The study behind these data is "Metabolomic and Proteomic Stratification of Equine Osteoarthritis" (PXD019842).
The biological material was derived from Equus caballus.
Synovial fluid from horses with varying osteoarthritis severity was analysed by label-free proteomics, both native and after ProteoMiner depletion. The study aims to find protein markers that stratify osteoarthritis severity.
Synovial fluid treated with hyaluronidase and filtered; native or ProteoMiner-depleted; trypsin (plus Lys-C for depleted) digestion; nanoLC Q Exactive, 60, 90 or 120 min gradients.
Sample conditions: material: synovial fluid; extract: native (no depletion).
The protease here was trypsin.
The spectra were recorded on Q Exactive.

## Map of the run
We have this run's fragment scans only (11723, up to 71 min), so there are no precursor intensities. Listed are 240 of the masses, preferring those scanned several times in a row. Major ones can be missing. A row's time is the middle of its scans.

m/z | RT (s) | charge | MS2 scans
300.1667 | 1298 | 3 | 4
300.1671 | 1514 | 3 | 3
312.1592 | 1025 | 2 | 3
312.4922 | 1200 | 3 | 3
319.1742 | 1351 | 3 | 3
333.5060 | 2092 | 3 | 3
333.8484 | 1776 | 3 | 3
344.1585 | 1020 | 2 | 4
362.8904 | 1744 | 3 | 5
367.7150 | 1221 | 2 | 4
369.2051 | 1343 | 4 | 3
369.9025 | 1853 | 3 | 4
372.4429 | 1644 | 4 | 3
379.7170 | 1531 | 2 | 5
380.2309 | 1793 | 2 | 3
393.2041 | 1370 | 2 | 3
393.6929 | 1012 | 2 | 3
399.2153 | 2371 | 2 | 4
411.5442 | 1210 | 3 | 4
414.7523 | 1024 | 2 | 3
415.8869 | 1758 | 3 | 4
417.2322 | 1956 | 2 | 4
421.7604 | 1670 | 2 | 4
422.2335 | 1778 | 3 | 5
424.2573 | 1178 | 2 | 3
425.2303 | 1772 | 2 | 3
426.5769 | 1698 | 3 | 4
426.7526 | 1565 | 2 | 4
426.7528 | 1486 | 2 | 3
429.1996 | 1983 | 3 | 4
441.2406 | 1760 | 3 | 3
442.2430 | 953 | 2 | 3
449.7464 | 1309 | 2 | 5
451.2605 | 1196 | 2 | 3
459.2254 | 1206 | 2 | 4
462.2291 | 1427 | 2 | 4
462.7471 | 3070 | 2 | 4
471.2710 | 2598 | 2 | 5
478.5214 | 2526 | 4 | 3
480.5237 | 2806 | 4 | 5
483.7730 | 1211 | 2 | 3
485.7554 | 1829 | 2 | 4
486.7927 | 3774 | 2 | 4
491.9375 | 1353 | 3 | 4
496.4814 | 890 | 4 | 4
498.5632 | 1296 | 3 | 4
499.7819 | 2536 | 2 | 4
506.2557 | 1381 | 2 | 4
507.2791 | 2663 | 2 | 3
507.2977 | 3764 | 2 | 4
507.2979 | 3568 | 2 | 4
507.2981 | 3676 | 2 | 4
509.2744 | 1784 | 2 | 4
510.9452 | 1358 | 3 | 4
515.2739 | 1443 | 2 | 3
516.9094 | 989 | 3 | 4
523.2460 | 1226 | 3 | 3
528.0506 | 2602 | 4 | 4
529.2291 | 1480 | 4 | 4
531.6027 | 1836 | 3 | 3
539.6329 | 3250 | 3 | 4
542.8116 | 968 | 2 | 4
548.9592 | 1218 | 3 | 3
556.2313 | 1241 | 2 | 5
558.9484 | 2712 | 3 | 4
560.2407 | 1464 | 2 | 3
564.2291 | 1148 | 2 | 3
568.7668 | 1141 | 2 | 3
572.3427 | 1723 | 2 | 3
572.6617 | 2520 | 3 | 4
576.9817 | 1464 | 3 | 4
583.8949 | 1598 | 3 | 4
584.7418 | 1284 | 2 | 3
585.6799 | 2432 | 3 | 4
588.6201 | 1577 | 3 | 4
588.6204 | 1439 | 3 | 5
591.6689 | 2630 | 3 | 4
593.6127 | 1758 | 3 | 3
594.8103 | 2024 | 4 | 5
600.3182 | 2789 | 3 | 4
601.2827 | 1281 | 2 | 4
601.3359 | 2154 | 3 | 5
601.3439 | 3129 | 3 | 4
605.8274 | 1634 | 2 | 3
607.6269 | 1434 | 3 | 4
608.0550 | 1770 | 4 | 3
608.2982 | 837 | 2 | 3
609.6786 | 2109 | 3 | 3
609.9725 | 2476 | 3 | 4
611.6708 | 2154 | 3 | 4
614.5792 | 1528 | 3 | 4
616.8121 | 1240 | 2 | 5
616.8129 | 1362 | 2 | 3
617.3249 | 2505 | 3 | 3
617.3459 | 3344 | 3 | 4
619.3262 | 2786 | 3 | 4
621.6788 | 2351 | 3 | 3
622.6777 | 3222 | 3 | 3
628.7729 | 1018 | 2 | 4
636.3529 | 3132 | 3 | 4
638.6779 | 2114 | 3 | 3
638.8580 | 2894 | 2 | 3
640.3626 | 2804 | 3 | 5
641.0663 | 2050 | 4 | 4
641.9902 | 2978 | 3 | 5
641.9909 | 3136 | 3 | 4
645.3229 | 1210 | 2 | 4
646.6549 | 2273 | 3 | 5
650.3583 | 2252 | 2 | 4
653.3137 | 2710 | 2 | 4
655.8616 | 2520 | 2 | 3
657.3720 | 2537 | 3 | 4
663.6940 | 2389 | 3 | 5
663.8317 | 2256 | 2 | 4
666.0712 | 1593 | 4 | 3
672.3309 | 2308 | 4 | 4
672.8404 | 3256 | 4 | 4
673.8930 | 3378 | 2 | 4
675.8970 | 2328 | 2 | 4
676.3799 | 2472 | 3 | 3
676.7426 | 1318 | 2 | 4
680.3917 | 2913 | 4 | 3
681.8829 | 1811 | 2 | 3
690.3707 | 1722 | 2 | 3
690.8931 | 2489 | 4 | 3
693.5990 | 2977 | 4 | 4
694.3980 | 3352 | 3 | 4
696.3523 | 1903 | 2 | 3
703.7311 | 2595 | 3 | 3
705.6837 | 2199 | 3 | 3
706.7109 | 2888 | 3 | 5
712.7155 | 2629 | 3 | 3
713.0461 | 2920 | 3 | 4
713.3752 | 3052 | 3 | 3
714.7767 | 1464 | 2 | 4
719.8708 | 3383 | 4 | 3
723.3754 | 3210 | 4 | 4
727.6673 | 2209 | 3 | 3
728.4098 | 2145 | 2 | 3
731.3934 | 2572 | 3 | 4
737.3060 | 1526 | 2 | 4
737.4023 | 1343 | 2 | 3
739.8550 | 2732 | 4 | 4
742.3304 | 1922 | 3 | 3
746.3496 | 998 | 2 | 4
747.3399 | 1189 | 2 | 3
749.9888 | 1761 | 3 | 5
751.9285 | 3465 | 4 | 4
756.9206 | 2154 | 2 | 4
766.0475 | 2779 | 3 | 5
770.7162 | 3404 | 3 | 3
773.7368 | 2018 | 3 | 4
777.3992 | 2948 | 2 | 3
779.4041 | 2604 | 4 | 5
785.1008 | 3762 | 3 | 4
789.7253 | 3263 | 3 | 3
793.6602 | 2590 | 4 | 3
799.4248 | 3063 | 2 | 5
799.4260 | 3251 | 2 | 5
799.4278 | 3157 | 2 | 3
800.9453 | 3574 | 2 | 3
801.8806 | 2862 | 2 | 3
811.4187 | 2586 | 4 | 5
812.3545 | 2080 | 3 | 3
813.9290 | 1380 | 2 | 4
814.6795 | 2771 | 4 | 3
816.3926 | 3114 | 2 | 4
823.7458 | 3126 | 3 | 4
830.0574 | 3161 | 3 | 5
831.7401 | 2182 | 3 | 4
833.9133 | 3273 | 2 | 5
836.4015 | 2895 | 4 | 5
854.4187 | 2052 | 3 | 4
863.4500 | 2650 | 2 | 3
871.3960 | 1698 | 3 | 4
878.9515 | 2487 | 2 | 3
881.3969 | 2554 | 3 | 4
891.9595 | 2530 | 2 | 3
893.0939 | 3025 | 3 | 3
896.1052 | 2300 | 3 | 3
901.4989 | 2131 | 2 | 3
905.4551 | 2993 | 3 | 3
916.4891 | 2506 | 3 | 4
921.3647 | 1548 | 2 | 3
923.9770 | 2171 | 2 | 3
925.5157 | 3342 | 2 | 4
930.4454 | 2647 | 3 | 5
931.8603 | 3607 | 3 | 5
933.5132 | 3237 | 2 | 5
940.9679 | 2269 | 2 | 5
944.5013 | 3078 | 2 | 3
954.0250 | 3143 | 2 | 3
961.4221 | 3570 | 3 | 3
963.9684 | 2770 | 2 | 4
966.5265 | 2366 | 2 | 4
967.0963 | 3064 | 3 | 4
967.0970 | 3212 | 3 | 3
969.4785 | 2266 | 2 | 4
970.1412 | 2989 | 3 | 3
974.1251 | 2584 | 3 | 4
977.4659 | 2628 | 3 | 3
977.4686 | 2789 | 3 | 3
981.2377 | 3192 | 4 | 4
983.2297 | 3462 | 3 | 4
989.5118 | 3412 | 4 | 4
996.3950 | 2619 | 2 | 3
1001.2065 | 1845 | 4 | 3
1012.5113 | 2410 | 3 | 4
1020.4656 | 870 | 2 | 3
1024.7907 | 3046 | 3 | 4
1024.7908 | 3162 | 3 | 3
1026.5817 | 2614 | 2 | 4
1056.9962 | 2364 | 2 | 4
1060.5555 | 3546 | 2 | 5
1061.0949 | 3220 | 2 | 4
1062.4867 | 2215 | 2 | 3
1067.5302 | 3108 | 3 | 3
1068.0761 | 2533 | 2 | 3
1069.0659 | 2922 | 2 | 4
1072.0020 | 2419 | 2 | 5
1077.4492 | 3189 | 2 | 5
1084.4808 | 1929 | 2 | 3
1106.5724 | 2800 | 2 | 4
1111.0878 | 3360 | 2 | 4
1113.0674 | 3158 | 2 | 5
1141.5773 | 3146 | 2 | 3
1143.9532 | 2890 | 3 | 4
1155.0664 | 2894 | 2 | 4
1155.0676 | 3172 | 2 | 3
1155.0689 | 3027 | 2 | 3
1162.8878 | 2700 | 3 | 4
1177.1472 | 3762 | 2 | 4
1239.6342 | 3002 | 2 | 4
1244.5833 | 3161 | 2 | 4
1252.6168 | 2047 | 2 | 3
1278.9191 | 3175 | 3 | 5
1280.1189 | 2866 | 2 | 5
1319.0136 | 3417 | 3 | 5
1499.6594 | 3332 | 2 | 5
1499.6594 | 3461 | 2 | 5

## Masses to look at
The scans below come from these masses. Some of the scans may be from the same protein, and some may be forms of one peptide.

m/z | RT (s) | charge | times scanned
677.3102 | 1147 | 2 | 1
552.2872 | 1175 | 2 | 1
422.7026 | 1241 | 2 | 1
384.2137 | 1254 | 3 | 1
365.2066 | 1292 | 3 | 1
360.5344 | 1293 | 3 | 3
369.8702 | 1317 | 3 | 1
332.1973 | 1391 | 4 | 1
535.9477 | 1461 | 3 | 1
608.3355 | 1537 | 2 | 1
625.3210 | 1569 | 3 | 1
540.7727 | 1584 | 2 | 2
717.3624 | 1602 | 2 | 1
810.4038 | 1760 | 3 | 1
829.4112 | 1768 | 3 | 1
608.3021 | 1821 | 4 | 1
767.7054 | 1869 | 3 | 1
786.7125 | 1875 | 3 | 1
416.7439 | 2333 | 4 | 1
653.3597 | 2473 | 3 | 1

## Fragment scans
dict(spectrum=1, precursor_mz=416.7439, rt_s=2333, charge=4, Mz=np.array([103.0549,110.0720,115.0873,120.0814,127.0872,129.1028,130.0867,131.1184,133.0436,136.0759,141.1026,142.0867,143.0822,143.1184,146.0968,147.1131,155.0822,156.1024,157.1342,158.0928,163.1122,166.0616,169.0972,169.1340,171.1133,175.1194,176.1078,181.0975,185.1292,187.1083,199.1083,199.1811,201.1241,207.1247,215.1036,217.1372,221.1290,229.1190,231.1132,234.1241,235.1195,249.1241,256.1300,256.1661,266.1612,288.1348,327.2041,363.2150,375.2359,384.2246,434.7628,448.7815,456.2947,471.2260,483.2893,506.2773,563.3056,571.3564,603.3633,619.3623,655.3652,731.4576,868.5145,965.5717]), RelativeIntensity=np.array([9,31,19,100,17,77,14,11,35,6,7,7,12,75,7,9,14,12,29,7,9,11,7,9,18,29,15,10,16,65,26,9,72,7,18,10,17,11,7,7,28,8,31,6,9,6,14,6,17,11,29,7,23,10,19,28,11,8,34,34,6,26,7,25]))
Fragment ions: 175.1194 y1+ | 456.2947 y4+ | 603.3633 y5+ | 731.4576 y6+ | 868.5145 y7+ | 434.7628 y7++ | 965.5717 y8+ | 483.2893 y8++ | 563.3056 y9++ | 655.3652 y11++ | 171.1133 b2+ | 158.0928 y1-NH3+ | 143.1184 a2+ | 256.1661 int IAA | 363.2150 int PHK | 110.0720 imm H | 120.0814 imm F | 133.0436 imm C(cam)
Peptide call: GLIAALC(cam)PHKFPALR (confidence 0.99)
From: Monocyte differentiation antigen CD14 (CD14, Q9TTT3)

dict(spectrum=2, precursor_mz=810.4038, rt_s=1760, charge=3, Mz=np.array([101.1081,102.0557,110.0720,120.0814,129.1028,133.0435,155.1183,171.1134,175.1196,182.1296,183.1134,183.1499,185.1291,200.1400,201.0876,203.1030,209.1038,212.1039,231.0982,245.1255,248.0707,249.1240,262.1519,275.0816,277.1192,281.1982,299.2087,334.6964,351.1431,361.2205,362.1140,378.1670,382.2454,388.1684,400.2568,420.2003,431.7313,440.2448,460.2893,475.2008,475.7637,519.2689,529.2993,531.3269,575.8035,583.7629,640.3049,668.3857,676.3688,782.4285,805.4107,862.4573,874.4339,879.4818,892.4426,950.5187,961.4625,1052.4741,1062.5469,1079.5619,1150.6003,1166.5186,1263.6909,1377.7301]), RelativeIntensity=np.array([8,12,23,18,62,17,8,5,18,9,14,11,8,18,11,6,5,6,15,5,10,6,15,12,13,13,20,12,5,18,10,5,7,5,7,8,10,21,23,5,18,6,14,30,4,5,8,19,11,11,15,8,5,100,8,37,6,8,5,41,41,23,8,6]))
Fragment ions: 175.1196 y1+ | 262.1519 y2+ | 361.2205 y3+ | 460.2893 y4+ | 531.3269 y5+ | 668.3857 y6+ | 334.6964 y6++ | 782.4285 y7+ | 879.4818 y8+ | 440.2448 y8++ | 950.5187 y9+ | 475.7637 y9++ | 1079.5619 y10+ | 1150.6003 y11+ | 575.8035 y11++ | 1263.6909 y12+ | 1377.7301 y13+ | 200.1400 b2+ | 299.2087 b3+ | 400.2568 b4+ | 529.2993 b5+ | 676.3688 b6+ | 805.4107 b7+ | 892.4426 b8+ | 1052.4741 b9+ | 1166.5186 b10+ | 583.7629 b10++ | 640.3049 b11++ | 245.1255 y2-NH3+ | 862.4573 y8-NH3+ | 431.7313 y8-NH3++ | 182.1296 b2-H2O+ | 183.1134 b2-NH3+ | 281.1982 b3-H2O+ | 382.2454 b4-H2O+ | 874.4339 b8-H2O+ | 101.1081 a1+ | 171.1134 int AV | 185.1291 int LA | 201.0876 int AE | 203.1030 int TE-CO | 209.1038 int HA | 212.1039 int PN | 231.0982 int TE | 248.0707 int SC(cam) | 249.1240 int EF-CO | 275.0816 int C(cam)N | 277.1192 int EF | 362.1140 int SC(cam)N | 378.1670 int TEF | 388.1684 int C(cam)NL | 420.2003 int APNH | 475.2008 int SC(cam)NL | 519.2689 int PNHAV | 102.0557 imm E | 110.0720 imm H | 120.0814 imm F | 133.0435 imm C(cam)
Peptide call: KAVTEFESC(cam)NLAEAPNHAVVSR (confidence 0.99)
From: Transferrin (O97973)

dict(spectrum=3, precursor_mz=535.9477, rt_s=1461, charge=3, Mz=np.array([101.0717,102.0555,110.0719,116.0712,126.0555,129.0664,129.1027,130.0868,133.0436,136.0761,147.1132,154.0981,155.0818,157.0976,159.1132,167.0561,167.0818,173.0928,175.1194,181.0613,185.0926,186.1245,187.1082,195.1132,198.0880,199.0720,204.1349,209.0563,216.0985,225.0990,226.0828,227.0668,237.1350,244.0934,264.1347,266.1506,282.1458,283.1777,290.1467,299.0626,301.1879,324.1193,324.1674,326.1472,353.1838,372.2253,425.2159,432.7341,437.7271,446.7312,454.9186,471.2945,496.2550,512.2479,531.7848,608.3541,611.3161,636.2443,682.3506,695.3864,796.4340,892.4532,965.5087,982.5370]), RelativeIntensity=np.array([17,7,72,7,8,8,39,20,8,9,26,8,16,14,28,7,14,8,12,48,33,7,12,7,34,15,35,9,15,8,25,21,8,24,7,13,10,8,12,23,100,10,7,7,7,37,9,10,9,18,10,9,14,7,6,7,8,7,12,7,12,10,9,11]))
Fragment ions: 147.1132 y1+ | 204.1349 y2+ | 301.1879 y3+ | 372.2253 y4+ | 471.2945 y5+ | 608.3541 y6+ | 695.3864 y7+ | 796.4340 y8+ | 982.5370 y10+ | 454.9186 y14+++ | 244.0934 b2+ | 129.1027 y1-H2O+ | 130.0868 y1-NH3+ | 186.1245 y2-H2O+ | 187.1082 y2-NH3+ | 283.1777 y3-H2O+ | 965.5087 y10-NH3+ | 226.0828 b2-H2O+ | 227.0668 b2-NH3+ | 324.1193 b3-NH3+ | 101.0717 a1+ | 216.0985 a2+ | 155.0818 int PG | 157.0976 int PS-CO | 167.0818 int PS-H2O | 185.0926 int PS | 195.1132 int PP | 225.0990 int SH | 237.1350 int HV | 264.1347 int PPS-H2O | 282.1458 int PPS | 324.1674 int SHV | 326.1472 int TSH | 425.2159 int VTSH | 110.0719 imm H
Peptide call: QDPPSVSVTSHVAPGK (confidence 0.99)
From: Zinc-alpha-2-glycoprotein (AZGP1, A0A3Q2I8Y6)

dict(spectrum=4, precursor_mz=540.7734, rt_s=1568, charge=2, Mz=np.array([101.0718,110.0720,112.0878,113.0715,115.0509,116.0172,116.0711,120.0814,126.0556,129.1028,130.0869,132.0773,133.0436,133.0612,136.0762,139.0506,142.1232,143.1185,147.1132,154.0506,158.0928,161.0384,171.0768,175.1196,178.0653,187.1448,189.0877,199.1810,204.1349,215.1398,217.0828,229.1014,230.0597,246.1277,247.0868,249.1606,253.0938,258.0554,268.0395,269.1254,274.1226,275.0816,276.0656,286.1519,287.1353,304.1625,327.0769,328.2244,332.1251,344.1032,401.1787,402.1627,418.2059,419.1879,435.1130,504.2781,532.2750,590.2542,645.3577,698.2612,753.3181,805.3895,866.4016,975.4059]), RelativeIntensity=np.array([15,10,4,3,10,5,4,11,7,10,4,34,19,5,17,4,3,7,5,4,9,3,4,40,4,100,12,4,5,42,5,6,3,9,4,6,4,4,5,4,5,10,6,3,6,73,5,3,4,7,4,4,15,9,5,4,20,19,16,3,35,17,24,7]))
Fragment ions: 175.1196 y1+ | 304.1625 y2+ | 418.2059 y3+ | 590.2542 y5+ | 753.3181 y6+ | 866.4016 y7+ | 215.1398 b2+ | 328.2244 b3+ | 158.0928 y1-NH3+ | 286.1519 y2-H2O+ | 287.1353 y2-NH3+ | 401.1787 y3-NH3+ | 187.1448 a2+ | 112.0878 imm R-NH3 | 136.0762 imm Y
Peptide call: TLIYGDNER (confidence 0.75)

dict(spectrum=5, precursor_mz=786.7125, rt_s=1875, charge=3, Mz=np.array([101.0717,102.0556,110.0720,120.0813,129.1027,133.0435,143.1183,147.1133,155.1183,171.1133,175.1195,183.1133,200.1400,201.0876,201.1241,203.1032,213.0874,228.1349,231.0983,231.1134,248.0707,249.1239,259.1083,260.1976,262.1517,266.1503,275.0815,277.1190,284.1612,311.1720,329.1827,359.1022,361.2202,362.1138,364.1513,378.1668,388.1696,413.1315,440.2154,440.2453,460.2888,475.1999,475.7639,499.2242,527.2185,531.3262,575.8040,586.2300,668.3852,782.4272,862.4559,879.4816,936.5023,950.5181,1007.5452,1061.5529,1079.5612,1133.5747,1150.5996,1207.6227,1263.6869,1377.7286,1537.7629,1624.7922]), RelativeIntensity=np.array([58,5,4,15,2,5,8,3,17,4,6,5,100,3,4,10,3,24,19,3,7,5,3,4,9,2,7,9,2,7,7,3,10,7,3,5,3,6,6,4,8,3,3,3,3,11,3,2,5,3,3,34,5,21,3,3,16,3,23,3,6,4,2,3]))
Relative to scan 2, the neutral mass is about 71.07 Da lighter. Recurring here: that scan's y8++, y9+, y9++, y10+, y11+, y11++, y12+ and y13+. Shifted by that mass: that scan's b3+ to 228.1349 (b2+ here), b4+ to 329.1827 (b3+ here).
Fragment ions: 175.1195 y1+ | 262.1517 y2+ | 361.2202 y3+ | 460.2888 y4+ | 531.3262 y5+ | 668.3852 y6+ | 782.4272 y7+ | 879.4816 y8+ | 440.2453 y8++ | 950.5181 y9+ | 475.7639 y9++ | 1079.5612 y10+ | 1150.5996 y11+ | 575.8040 y11++ | 1263.6869 y12+ | 1377.7286 y13+ | 1537.7629 y14+ | 1624.7922 y15+ | 228.1349 b2+ | 329.1827 b3+ | 862.4559 y8-NH3+ | 1061.5529 y10-H2O+ | 1133.5747 y11-NH3+ | 311.1720 b3-H2O+ | 440.2154 b4-H2O+ | 101.0717 a1+ | 200.1400 a2+ | 143.1183 int AV-CO | 171.1133 int AV | 183.1133 int VT-H2O | 201.0876 int AE | 201.1241 int VT | 203.1032 int TE-CO | 213.0874 int TE-H2O | 231.0983 int TE | 248.0707 int SC(cam) | 249.1239 int EF-CO | 259.1083 int EF-H2O | 275.0815 int C(cam)N | 277.1190 int EF | 362.1138 int SC(cam)N | 364.1513 int FES | 378.1668 int TEF | 475.1999 int SC(cam)NL | 102.0556 imm E | 110.0720 imm H | 120.0813 imm F | 133.0435 imm C(cam)
Peptide call: (cam)-AVTEFESC(cam)NLAEAPNHAVVSR (confidence 0.70)
From: Transferrin (O97973), if the peptide is right

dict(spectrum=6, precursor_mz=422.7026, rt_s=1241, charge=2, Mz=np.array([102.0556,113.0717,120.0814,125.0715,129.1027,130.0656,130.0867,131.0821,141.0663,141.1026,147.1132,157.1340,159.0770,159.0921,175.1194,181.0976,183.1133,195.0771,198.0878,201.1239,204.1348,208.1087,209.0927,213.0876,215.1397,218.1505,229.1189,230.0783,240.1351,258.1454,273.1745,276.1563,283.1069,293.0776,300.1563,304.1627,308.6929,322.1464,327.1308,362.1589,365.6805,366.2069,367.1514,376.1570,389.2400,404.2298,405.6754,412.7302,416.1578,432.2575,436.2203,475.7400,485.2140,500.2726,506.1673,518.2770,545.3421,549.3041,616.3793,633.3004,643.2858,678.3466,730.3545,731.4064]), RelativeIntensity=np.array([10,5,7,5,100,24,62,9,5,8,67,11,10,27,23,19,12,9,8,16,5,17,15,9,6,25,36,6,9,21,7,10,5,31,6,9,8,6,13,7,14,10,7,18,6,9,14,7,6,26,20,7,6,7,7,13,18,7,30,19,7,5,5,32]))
Fragment ions: 147.1132 y1+ | 218.1505 y2+ | 404.2298 y3+ | 518.2770 y4+ | 633.3004 y5+ | 730.3545 y6+ | 365.6805 y6++ | 327.1308 b3+ | 129.1027 y1-H2O+ | 130.0867 y1-NH3+ | 201.1239 y2-NH3+ | 195.0771 b2-NH3+ | 416.1578 int DNW | 159.0921 imm W
Peptide call: NPDNWAK (confidence 0.99)
From: Transferrin (O97973)

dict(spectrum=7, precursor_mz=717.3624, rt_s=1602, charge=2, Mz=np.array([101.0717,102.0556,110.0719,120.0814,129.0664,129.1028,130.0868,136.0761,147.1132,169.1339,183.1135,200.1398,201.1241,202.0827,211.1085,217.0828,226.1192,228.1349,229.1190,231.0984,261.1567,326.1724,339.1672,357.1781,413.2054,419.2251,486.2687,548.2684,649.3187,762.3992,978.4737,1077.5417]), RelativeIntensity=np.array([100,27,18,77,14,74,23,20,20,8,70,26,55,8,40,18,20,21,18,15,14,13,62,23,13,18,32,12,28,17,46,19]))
Fragment ions: 147.1132 y1+ | 419.2251 y4+ | 548.2684 y5+ | 649.3187 y6+ | 762.3992 y7+ | 978.4737 y9+ | 1077.5417 y10+ | 229.1190 b2+ | 357.1781 b3+ | 129.1028 y1-H2O+ | 130.0868 y1-NH3+ | 200.1398 y2-H2O+ | 211.1085 b2-H2O+ | 339.1672 b3-H2O+ | 102.0556 a1+ | 201.1241 a2+ | 202.0827 int NS | 217.0828 int SE | 228.1349 int VQ | 231.0984 int TE | 101.0717 imm Q
Peptide call: EVQVSEITENSAK (confidence 0.99)
From: Collagen alpha-3(VI) chain (COL6A3, A0A5F5PTP6)

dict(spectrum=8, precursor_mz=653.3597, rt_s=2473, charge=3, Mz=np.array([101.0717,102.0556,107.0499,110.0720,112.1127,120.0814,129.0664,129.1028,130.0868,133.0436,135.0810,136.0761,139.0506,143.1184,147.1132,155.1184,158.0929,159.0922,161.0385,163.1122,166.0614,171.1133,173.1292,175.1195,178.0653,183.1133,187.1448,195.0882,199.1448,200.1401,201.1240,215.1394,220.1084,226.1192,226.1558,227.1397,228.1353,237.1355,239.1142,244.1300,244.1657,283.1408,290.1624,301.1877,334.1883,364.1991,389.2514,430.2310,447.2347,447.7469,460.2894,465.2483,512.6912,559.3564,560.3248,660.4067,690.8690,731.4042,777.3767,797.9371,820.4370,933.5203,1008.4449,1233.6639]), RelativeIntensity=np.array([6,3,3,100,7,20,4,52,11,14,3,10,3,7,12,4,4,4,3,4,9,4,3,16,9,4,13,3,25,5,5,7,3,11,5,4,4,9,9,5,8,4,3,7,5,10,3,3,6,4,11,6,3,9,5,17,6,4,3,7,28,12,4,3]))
Fragment ions: none made
Peptide call: no peptide assigned

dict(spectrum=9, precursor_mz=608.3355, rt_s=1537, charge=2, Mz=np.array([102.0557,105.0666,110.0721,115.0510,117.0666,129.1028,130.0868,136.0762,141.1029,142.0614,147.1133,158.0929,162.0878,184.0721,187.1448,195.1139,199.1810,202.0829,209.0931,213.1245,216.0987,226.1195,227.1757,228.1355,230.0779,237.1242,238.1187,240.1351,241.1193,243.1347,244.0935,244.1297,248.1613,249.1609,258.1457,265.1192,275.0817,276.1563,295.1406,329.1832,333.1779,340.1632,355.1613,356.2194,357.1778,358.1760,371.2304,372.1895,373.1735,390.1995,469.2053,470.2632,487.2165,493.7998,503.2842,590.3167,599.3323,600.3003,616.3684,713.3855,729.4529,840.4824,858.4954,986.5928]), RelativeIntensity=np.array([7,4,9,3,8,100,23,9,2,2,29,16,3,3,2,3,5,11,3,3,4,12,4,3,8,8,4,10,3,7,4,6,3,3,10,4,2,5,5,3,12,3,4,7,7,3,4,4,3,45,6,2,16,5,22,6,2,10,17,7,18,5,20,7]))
Fragment ions: 147.1133 y1+ | 503.2842 y4+ | 616.3684 y5+ | 729.4529 y6+ | 372.1895 b3+ | 487.2165 b4+ | 600.3003 b5+ | 713.3855 b6+ | 129.1028 y1-H2O+ | 130.0868 y1-NH3+ | 371.2304 y3-H2O+ | 226.1195 b2-NH3+ | 355.1613 b3-NH3+ | 469.2053 b4-H2O+ | 599.3323 precursor-H2O++ | 357.1778 int LNE | 470.2632 int LLNE | 102.0557 imm E
Peptide call: KNEDLLNEIK (confidence 0.90); else KNEDLLNIEK (confidence 0.05)
From: Coiled-coil serine rich protein 2 (CCSER2, F7DKB6)

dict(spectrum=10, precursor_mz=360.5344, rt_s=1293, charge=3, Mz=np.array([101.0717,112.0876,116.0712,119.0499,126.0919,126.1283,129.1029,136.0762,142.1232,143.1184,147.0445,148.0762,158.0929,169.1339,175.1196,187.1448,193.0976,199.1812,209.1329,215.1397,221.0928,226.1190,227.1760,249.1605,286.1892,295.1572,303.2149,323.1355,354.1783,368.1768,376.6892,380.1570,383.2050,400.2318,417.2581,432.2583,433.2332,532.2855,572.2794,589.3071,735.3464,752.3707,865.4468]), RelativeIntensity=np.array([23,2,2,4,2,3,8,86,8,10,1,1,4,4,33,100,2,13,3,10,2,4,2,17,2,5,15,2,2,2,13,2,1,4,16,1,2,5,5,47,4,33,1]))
Fragment ions: 175.1196 y1+ | 303.2149 y2+ | 417.2581 y3+ | 209.1329 y3++ | 532.2855 y4+ | 589.3071 y5+ | 295.1572 y5++ | 752.3707 y6+ | 376.6892 y6++ | 433.2332 y7++ | 215.1397 b2+ | 158.0929 y1-NH3+ | 286.1892 y2-NH3+ | 400.2318 y3-NH3+ | 572.2794 y5-NH3+ | 735.3464 y6-NH3+ | 368.1768 y6-NH3++ | 187.1448 a2+ | 193.0976 int YG-CO | 199.1812 int LI-CO | 221.0928 int YG | 227.1760 int LI | 112.0876 imm R-NH3 | 136.0762 imm Y
Peptide call: TLIYGDNKR (confidence 0.99)
From: Immmunoglobulin lambda light chain variable region (IGL, A0A0A1E6K4) (or a close relative)

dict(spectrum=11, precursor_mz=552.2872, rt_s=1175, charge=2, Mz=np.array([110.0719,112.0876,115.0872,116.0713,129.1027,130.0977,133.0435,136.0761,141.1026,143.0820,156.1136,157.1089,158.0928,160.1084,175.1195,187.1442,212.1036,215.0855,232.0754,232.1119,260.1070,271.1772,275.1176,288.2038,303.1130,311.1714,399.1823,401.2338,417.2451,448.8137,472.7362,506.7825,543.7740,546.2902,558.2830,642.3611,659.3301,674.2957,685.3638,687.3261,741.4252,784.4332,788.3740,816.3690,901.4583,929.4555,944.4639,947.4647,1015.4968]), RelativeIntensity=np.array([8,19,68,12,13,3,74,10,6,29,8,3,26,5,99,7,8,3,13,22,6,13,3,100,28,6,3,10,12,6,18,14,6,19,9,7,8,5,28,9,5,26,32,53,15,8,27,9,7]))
Fragment ions: 175.1195 y1+ | 288.2038 y2+ | 417.2451 y3+ | 546.2902 y4+ | 401.2338 y6++ | 143.0820 b2+ | 303.1130 b3+ | 558.2830 b5+ | 687.3261 b6+ | 816.3690 b7+ | 929.4555 b8+ | 157.1089 y1-H2O+ | 158.0928 y1-NH3+ | 271.1772 y2-NH3+ | 685.3638 y5-NH3+ | 784.4332 y6-NH3+ | 944.4639 y7-NH3+ | 472.7362 y7-NH3++ | 1015.4968 y8-NH3+ | 115.0872 a2+ | 275.1176 a3+ | 659.3301 a6+ | 788.3740 a7+ | 901.4583 a8+ | 543.7740 precursor-NH3++ | 232.0754 int AC(cam) | 232.1119 int C(cam)V-CO | 260.1070 int C(cam)V | 112.0876 imm R-NH3 | 133.0435 imm C(cam)
Peptide call: AAC(cam)VREELR (confidence 0.99)
From: Transferrin (O97973)

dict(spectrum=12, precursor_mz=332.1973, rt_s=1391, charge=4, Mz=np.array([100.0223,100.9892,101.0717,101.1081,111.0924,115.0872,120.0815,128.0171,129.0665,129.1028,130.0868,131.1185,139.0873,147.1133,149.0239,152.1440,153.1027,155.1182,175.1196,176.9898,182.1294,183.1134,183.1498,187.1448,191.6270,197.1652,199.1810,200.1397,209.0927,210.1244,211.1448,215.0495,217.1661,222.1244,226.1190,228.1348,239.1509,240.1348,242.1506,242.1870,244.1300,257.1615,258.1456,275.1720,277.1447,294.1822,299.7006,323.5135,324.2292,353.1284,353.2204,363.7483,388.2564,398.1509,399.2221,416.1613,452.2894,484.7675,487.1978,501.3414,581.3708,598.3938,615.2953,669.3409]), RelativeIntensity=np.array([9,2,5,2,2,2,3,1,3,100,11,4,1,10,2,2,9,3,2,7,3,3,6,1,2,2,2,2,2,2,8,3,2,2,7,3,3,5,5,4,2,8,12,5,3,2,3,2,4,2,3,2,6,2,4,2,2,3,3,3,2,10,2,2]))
Fragment ions: none made
Peptide call: not identified

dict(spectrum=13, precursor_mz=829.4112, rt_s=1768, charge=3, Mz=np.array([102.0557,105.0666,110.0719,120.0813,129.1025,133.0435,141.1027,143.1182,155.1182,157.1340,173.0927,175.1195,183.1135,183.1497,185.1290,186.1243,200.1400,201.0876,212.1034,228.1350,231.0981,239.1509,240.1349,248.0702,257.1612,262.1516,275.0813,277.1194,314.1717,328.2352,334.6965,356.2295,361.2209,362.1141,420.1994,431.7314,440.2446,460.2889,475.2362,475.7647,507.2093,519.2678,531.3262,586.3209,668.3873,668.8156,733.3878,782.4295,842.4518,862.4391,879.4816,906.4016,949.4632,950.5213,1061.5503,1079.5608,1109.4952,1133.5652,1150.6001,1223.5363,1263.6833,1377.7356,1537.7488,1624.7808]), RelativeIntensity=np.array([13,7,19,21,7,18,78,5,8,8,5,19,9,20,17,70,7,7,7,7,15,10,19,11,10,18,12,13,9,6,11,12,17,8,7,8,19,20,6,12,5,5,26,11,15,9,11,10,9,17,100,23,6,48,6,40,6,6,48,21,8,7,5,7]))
Against scan 2, the neutral mass is about 57.02 Da heavier. The peaks in common include scan 2's y8+, y8++, y9+, y9++, y10+, y11+, y12+ and y13+. Shifted by that mass: scan 2's b2+ to 257.1612, b3+ to 356.2295, b5+ to 586.3209, b6+ to 733.3878, b7+ to 862.4391.
Fragment ions: 175.1195 y1+ | 262.1516 y2+ | 361.2209 y3+ | 460.2889 y4+ | 531.3262 y5+ | 668.3873 y6+ | 334.6965 y6++ | 782.4295 y7+ | 879.4816 y8+ | 440.2446 y8++ | 950.5213 y9+ | 475.7647 y9++ | 1079.5608 y10+ | 1150.6001 y11+ | 1263.6833 y12+ | 1377.7356 y13+ | 1537.7488 y14+ | 1624.7808 y15+ | 186.1243 b1+ | 257.1612 b2+ | 356.2295 b3+ | 586.3209 b5+ | 733.3878 b6+ | 862.4391 b7+ | 949.4632 b8+ | 475.2362 b8++ | 1109.4952 b9+ | 1223.5363 b10+ | 668.8156 b11++ | 431.7314 y8-NH3++ | 1061.5503 y10-H2O+ | 1133.5652 y11-NH3+ | 239.1509 b2-H2O+ | 240.1349 b2-NH3+ | 328.2352 a3+ | 157.1340 int LA-CO | 173.0927 int AE-CO | 185.1290 int LA | 200.1400 int NL-CO | 201.0876 int AE | 212.1034 int PN | 228.1350 int NL | 231.0981 int TE | 248.0702 int SC(cam) | 275.0813 int C(cam)N | 277.1194 int EF | 314.1717 int LAE | 362.1141 int SC(cam)N | 420.1994 int APNH | 507.2093 int TEFE | 519.2678 int PNHAV | 102.0557 imm E | 110.0719 imm H | 120.0813 imm F | 133.0435 imm C(cam)
Peptide call: (cam)-KAVTEFESC(cam)NLAEAPNHAVVSR (confidence 0.70)
From: Transferrin (O97973), if the peptide is right

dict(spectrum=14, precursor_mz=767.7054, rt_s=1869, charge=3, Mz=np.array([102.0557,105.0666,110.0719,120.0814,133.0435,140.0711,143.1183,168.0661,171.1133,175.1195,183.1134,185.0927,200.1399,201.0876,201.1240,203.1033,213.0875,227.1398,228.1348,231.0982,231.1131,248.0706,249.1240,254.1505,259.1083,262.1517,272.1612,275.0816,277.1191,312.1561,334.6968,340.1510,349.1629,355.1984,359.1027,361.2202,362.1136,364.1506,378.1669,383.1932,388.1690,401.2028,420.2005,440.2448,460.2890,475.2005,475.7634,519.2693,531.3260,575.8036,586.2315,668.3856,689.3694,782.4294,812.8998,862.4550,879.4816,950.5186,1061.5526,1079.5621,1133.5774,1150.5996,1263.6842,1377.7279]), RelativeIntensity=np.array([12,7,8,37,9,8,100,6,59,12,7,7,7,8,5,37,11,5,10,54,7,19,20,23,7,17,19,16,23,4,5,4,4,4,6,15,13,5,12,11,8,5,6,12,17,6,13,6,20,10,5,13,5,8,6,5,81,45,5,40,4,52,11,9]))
Relative to scan 2, the neutral mass is about 128.10 Da lighter. Recurring here: scan 2's y8++, y9+, y9++, y10+, y11+, y11++, y12+ and y13+. Shifted by that mass: that scan's b3+ to 171.1133 (b2+ here), b4+ to 272.1612 (b3+ here), b5+ to 401.2028 (b4+ here).
Fragment ions: 175.1195 y1+ | 262.1517 y2+ | 361.2202 y3+ | 460.2890 y4+ | 531.3260 y5+ | 668.3856 y6+ | 334.6968 y6++ | 782.4294 y7+ | 879.4816 y8+ | 440.2448 y8++ | 950.5186 y9+ | 475.7634 y9++ | 1079.5621 y10+ | 1150.5996 y11+ | 575.8036 y11++ | 1263.6842 y12+ | 1377.7279 y13+ | 689.3694 y13++ | 812.8998 y15++ | 171.1133 b2+ | 272.1612 b3+ | 401.2028 b4+ | 862.4550 y8-NH3+ | 1061.5526 y10-H2O+ | 1133.5774 y11-NH3+ | 254.1505 b3-H2O+ | 383.1932 b4-H2O+ | 143.1183 a2+ | 183.1134 int VT-H2O | 200.1399 int NL-CO | 201.0876 int AE | 201.1240 int VT | 203.1033 int TE-CO | 213.0875 int TE-H2O | 228.1348 int NL | 231.0982 int TE | 248.0706 int SC(cam) | 249.1240 int EF-CO | 259.1083 int EF-H2O | 275.0816 int C(cam)N | 277.1191 int EF | 349.1629 int PNH | 362.1136 int SC(cam)N | 364.1506 int FES | 378.1669 int TEF | 388.1690 int C(cam)NL | 420.2005 int APNH | 475.2005 int SC(cam)NL | 519.2693 int PNHAV | 102.0557 imm E | 110.0719 imm H | 120.0814 imm F | 133.0435 imm C(cam)
Peptide call: AVTEFESC(cam)NLAEAPNHAVVSR (confidence 0.99)
From: Transferrin (O97973)

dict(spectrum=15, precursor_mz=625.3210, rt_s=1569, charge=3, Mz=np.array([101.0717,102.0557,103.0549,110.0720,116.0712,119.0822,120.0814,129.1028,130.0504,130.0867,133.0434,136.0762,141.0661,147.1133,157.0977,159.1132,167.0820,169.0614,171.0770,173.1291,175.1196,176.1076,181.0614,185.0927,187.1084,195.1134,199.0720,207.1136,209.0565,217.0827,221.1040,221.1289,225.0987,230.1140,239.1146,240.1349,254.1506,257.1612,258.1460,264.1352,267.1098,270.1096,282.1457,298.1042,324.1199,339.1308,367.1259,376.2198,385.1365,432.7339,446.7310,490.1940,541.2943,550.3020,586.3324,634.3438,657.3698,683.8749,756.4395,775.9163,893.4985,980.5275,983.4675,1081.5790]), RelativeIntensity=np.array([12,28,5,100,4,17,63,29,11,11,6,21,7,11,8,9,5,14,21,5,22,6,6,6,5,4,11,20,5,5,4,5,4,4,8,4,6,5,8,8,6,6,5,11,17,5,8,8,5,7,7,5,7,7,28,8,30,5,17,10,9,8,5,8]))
Fragment ions: 175.1196 y1+ | 586.3324 y5+ | 657.3698 y6+ | 756.4395 y7+ | 893.4985 y8+ | 980.5275 y9+ | 1081.5790 y10+ | 541.2943 y10++ | 634.3438 y12++ | 683.8749 y13++ | 775.9163 y15++ | 324.1199 b3+ | 209.0565 b2-H2O+ | 490.1940 b5-H2O+ | 199.0720 a2+ | 264.1352 int PPS-H2O | 282.1457 int PPS | 101.0717 imm Q | 102.0557 imm E | 110.0720 imm H
Peptide call: (pyro)-QDPPSVSVTSHVAPGKER (confidence 0.99)
From: Zinc-alpha-2-glycoprotein (AZGP1, A0A3Q2I8Y6)

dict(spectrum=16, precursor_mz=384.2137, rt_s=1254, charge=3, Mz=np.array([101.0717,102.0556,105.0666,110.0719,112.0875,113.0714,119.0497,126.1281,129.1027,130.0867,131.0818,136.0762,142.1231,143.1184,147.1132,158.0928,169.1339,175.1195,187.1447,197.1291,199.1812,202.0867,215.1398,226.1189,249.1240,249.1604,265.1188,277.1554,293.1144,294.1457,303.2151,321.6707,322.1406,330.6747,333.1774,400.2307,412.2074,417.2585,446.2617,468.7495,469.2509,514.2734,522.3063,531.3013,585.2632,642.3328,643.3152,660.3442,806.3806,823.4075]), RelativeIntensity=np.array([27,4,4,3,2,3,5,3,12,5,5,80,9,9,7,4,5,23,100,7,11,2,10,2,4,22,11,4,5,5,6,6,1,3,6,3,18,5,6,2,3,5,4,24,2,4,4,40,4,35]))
Fragment ions: none made
Peptide call: no confident match

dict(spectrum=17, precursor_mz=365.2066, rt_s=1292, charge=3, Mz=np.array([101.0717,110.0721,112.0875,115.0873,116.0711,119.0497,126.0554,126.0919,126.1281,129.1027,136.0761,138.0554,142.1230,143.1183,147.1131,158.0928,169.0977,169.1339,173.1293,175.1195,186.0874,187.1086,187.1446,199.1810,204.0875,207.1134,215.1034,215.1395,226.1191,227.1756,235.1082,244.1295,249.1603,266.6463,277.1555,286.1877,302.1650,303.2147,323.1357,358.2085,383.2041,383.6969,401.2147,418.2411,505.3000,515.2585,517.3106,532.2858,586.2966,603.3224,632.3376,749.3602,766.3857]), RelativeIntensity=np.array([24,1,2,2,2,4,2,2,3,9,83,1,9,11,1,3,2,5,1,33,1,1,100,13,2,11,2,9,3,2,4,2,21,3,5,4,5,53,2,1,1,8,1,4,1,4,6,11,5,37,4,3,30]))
Fragment ions: 175.1195 y1+ | 303.2147 y2+ | 418.2411 y3+ | 532.2858 y4+ | 266.6463 y4++ | 603.3224 y5+ | 302.1650 y5++ | 766.3857 y6+ | 383.6969 y6++ | 215.1395 b2+ | 158.0928 y1-NH3+ | 286.1877 y2-NH3+ | 401.2147 y3-NH3+ | 515.2585 y4-NH3+ | 586.2966 y5-NH3+ | 749.3602 y6-NH3+ | 187.1446 a2+ | 186.0874 int AN | 199.1810 int LI-CO | 207.1134 int YA-CO | 227.1756 int LI | 235.1082 int YA | 244.1295 int N(deam)K | 249.1603 int IY-CO | 277.1555 int IY | 112.0875 imm R-NH3 | 136.0761 imm Y
Peptide call: TLIYANN(deam)KR (confidence 0.99)
From: a variant or close relative of Immmunoglobulin lambda light chain variable region (IGL, A0A0A1E6F3)

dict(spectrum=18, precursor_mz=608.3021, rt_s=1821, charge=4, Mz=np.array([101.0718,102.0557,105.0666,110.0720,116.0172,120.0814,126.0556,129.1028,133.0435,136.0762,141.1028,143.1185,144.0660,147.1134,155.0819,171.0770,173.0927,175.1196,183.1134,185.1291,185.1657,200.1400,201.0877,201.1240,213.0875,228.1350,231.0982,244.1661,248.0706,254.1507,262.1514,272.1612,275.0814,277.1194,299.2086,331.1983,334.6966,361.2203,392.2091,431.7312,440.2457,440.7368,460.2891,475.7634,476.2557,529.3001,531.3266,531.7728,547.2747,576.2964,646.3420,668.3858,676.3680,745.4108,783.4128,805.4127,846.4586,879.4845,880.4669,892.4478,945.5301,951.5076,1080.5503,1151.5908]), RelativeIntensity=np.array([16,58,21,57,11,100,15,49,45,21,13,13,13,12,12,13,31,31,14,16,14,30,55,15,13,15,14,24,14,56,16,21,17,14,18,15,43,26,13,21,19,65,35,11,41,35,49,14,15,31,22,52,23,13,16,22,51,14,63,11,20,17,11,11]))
Compared with scan 2, this peptide measures about 0.99 Da heavier. The peaks in common include that scan's b8+, y1+, y2+, y3+, y4+, y5+, y6+ and y6++. Shifted by that mass, divided by the ion's charge: that scan's y7+ to 783.4128, y8+ to 880.4669, y8++ to 440.7368, y9+ to 951.5076, y9++ to 476.2557.
Fragment ions: 175.1196 y1+ | 262.1514 y2+ | 361.2203 y3+ | 460.2891 y4+ | 531.3266 y5+ | 668.3858 y6+ | 334.6966 y6++ | 783.4128 y7+ | 392.2091 y7++ | 880.4669 y8+ | 440.7368 y8++ | 951.5076 y9+ | 476.2557 y9++ | 1080.5503 y10+ | 1151.5908 y11+ | 576.2964 y11++ | 200.1400 b2+ | 299.2086 b3+ | 529.3001 b5+ | 676.3680 b6+ | 805.4127 b7+ | 892.4478 b8+ | 431.7312 y8-H2O++ | 531.7728 y10-H2O++ | 183.1134 b2-NH3+ | 141.1028 b3-H2O++ | 173.0927 int AE-CO | 185.1291 int LA | 201.0877 int AE | 201.1240 int VT | 213.0875 int PN(deam) | 228.1350 int NL | 231.0982 int TE | 248.0706 int SC(cam) | 254.1507 int AVT-H2O | 272.1612 int AVT | 275.0814 int C(cam)N | 277.1194 int EF | 102.0557 imm E | 110.0720 imm H | 120.0814 imm F | 133.0435 imm C(cam)
Peptide call: KAVTEFESC(cam)NLAEAPN(deam)HAVVSR (confidence 0.99)
From: Transferrin (O97973)

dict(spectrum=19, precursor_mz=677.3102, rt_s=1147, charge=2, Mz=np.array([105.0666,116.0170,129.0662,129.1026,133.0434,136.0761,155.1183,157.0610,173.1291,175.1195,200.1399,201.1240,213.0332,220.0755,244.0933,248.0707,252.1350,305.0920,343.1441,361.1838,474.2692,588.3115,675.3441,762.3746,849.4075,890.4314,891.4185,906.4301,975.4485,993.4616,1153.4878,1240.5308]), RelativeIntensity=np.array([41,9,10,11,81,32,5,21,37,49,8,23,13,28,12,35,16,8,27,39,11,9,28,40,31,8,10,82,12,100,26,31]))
Fragment ions: 175.1195 y1+ | 849.4075 y7+ | 906.4301 y8+ | 993.4616 y9+ | 1153.4878 y10+ | 1240.5308 y11+ | 201.1240 b2+ | 975.4485 y9-H2O+ | 343.1441 b3-H2O+ | 173.1291 a2+ | 220.0755 int SC(cam)-CO | 248.0707 int SC(cam) | 305.0920 int C(cam)SG | 133.0434 imm C(cam)
Peptide call: ISC(cam)SGTQ(deam)M(ox)PTVR (confidence 0.75); else ISC(cam)SGTQ(deam)MP(ox)TVR (confidence 0.20)
From: Collagen alpha-3(VI) chain (COL6A3, A0A5F5PTP6)

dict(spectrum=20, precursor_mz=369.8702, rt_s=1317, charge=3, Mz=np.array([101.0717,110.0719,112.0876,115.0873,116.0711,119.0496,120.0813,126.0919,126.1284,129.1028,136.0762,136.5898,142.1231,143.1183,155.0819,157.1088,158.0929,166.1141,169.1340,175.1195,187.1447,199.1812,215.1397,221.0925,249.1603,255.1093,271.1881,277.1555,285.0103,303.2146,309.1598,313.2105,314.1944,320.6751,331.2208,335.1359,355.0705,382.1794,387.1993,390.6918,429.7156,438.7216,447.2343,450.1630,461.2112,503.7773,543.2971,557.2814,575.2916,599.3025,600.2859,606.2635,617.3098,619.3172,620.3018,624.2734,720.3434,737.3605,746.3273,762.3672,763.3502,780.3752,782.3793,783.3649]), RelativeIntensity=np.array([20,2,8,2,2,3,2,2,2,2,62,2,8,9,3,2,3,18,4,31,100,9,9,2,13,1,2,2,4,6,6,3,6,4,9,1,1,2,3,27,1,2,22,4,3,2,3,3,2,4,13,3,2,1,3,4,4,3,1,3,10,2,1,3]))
Fragment ions: 175.1195 y1+ | 331.2208 y2+ | 166.1141 y2++ | 617.3098 y5+ | 309.1598 y5++ | 780.3752 y6+ | 390.6918 y6++ | 447.2343 y7++ | 503.7773 y8++ | 215.1397 b2+ | 157.1088 y1-H2O+ | 158.0929 y1-NH3+ | 313.2105 y2-H2O+ | 314.1944 y2-NH3+ | 600.2859 y5-NH3+ | 763.3502 y6-NH3+ | 382.1794 y6-NH3++ | 438.7216 y7-NH3++ | 187.1447 a2+ | 221.0925 int YG | 249.1603 int IY-CO | 277.1555 int IY | 335.1359 int YGN | 450.1630 int YGNN(deam) | 112.0876 imm R-NH3 | 136.0762 imm Y
Peptide call: TLIYGNN(deam)RR (confidence 0.99)
From: a variant or close relative of Immmunoglobulin lambda light chain variable region (IGL, A0A0A1E6K4)

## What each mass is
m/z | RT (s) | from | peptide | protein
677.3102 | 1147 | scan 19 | ISC(cam)SGTQ(deam)M(ox)PTVR (site uncertain) | COL6A3
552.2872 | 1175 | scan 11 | AAC(cam)VREELR | Transferrin (O97973)
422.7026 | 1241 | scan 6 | NPDNWAK | Transferrin (O97973)
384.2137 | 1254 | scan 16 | unlabelled | -
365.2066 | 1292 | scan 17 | TLIYANN(deam)KR | a variant or close relative of IGL
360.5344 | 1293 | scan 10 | TLIYGDNKR | IGL (or a close relative)
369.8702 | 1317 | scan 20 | TLIYGNN(deam)RR | a variant or close relative of IGL
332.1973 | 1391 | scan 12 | unlabelled | -
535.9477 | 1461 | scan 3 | QDPPSVSVTSHVAPGK | AZGP1
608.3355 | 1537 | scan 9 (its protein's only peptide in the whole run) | KNEDLLNEIK | CCSER2 (rests on one peptide)
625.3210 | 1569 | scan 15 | (pyro)-QDPPSVSVTSHVAPGKER | AZGP1
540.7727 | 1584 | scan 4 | TLIYGDNER (uncertain) | -
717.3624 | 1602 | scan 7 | EVQVSEITENSAK | COL6A3
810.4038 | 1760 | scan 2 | KAVTEFESC(cam)NLAEAPNHAVVSR | Transferrin (O97973)
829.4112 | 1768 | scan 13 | (cam)-KAVTEFESC(cam)NLAEAPNHAVVSR (uncertain) | Transferrin (O97973), if the peptide is right
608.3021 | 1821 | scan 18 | KAVTEFESC(cam)NLAEAPN(deam)HAVVSR | Transferrin (O97973)
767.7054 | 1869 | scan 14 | AVTEFESC(cam)NLAEAPNHAVVSR | Transferrin (O97973)
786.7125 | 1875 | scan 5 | (cam)-AVTEFESC(cam)NLAEAPNHAVVSR (uncertain) | Transferrin (O97973), if the peptide is right
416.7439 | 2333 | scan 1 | GLIAALC(cam)PHKFPALR | CD14
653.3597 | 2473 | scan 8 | unlabelled | -

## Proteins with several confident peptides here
- Scans 2, 6, 11, 14 and 18: 4 peptides of Transferrin (O97973). These scans cover residues 2-8, 25-46 and 50-58 of its 61 residues. Scans 5 and 13 may belong here too.
- Scans 3 and 15: 2 peptides of Zinc-alpha-2-glycoprotein (AZGP1, A0A3Q2I8Y6). These scans cover residues 229-246 of its 337 residues.
- Scans 7 and 19: 2 peptides of Collagen alpha-3(VI) chain (COL6A3, A0A5F5PTP6). These scans cover residues 1981-1992 and 3090-3102 of its 3273 residues.
- Scans 10 and 20: 2 peptides of Immmunoglobulin lambda light chain variable region (IGL, A0A0A1E6K4) or of its close relatives.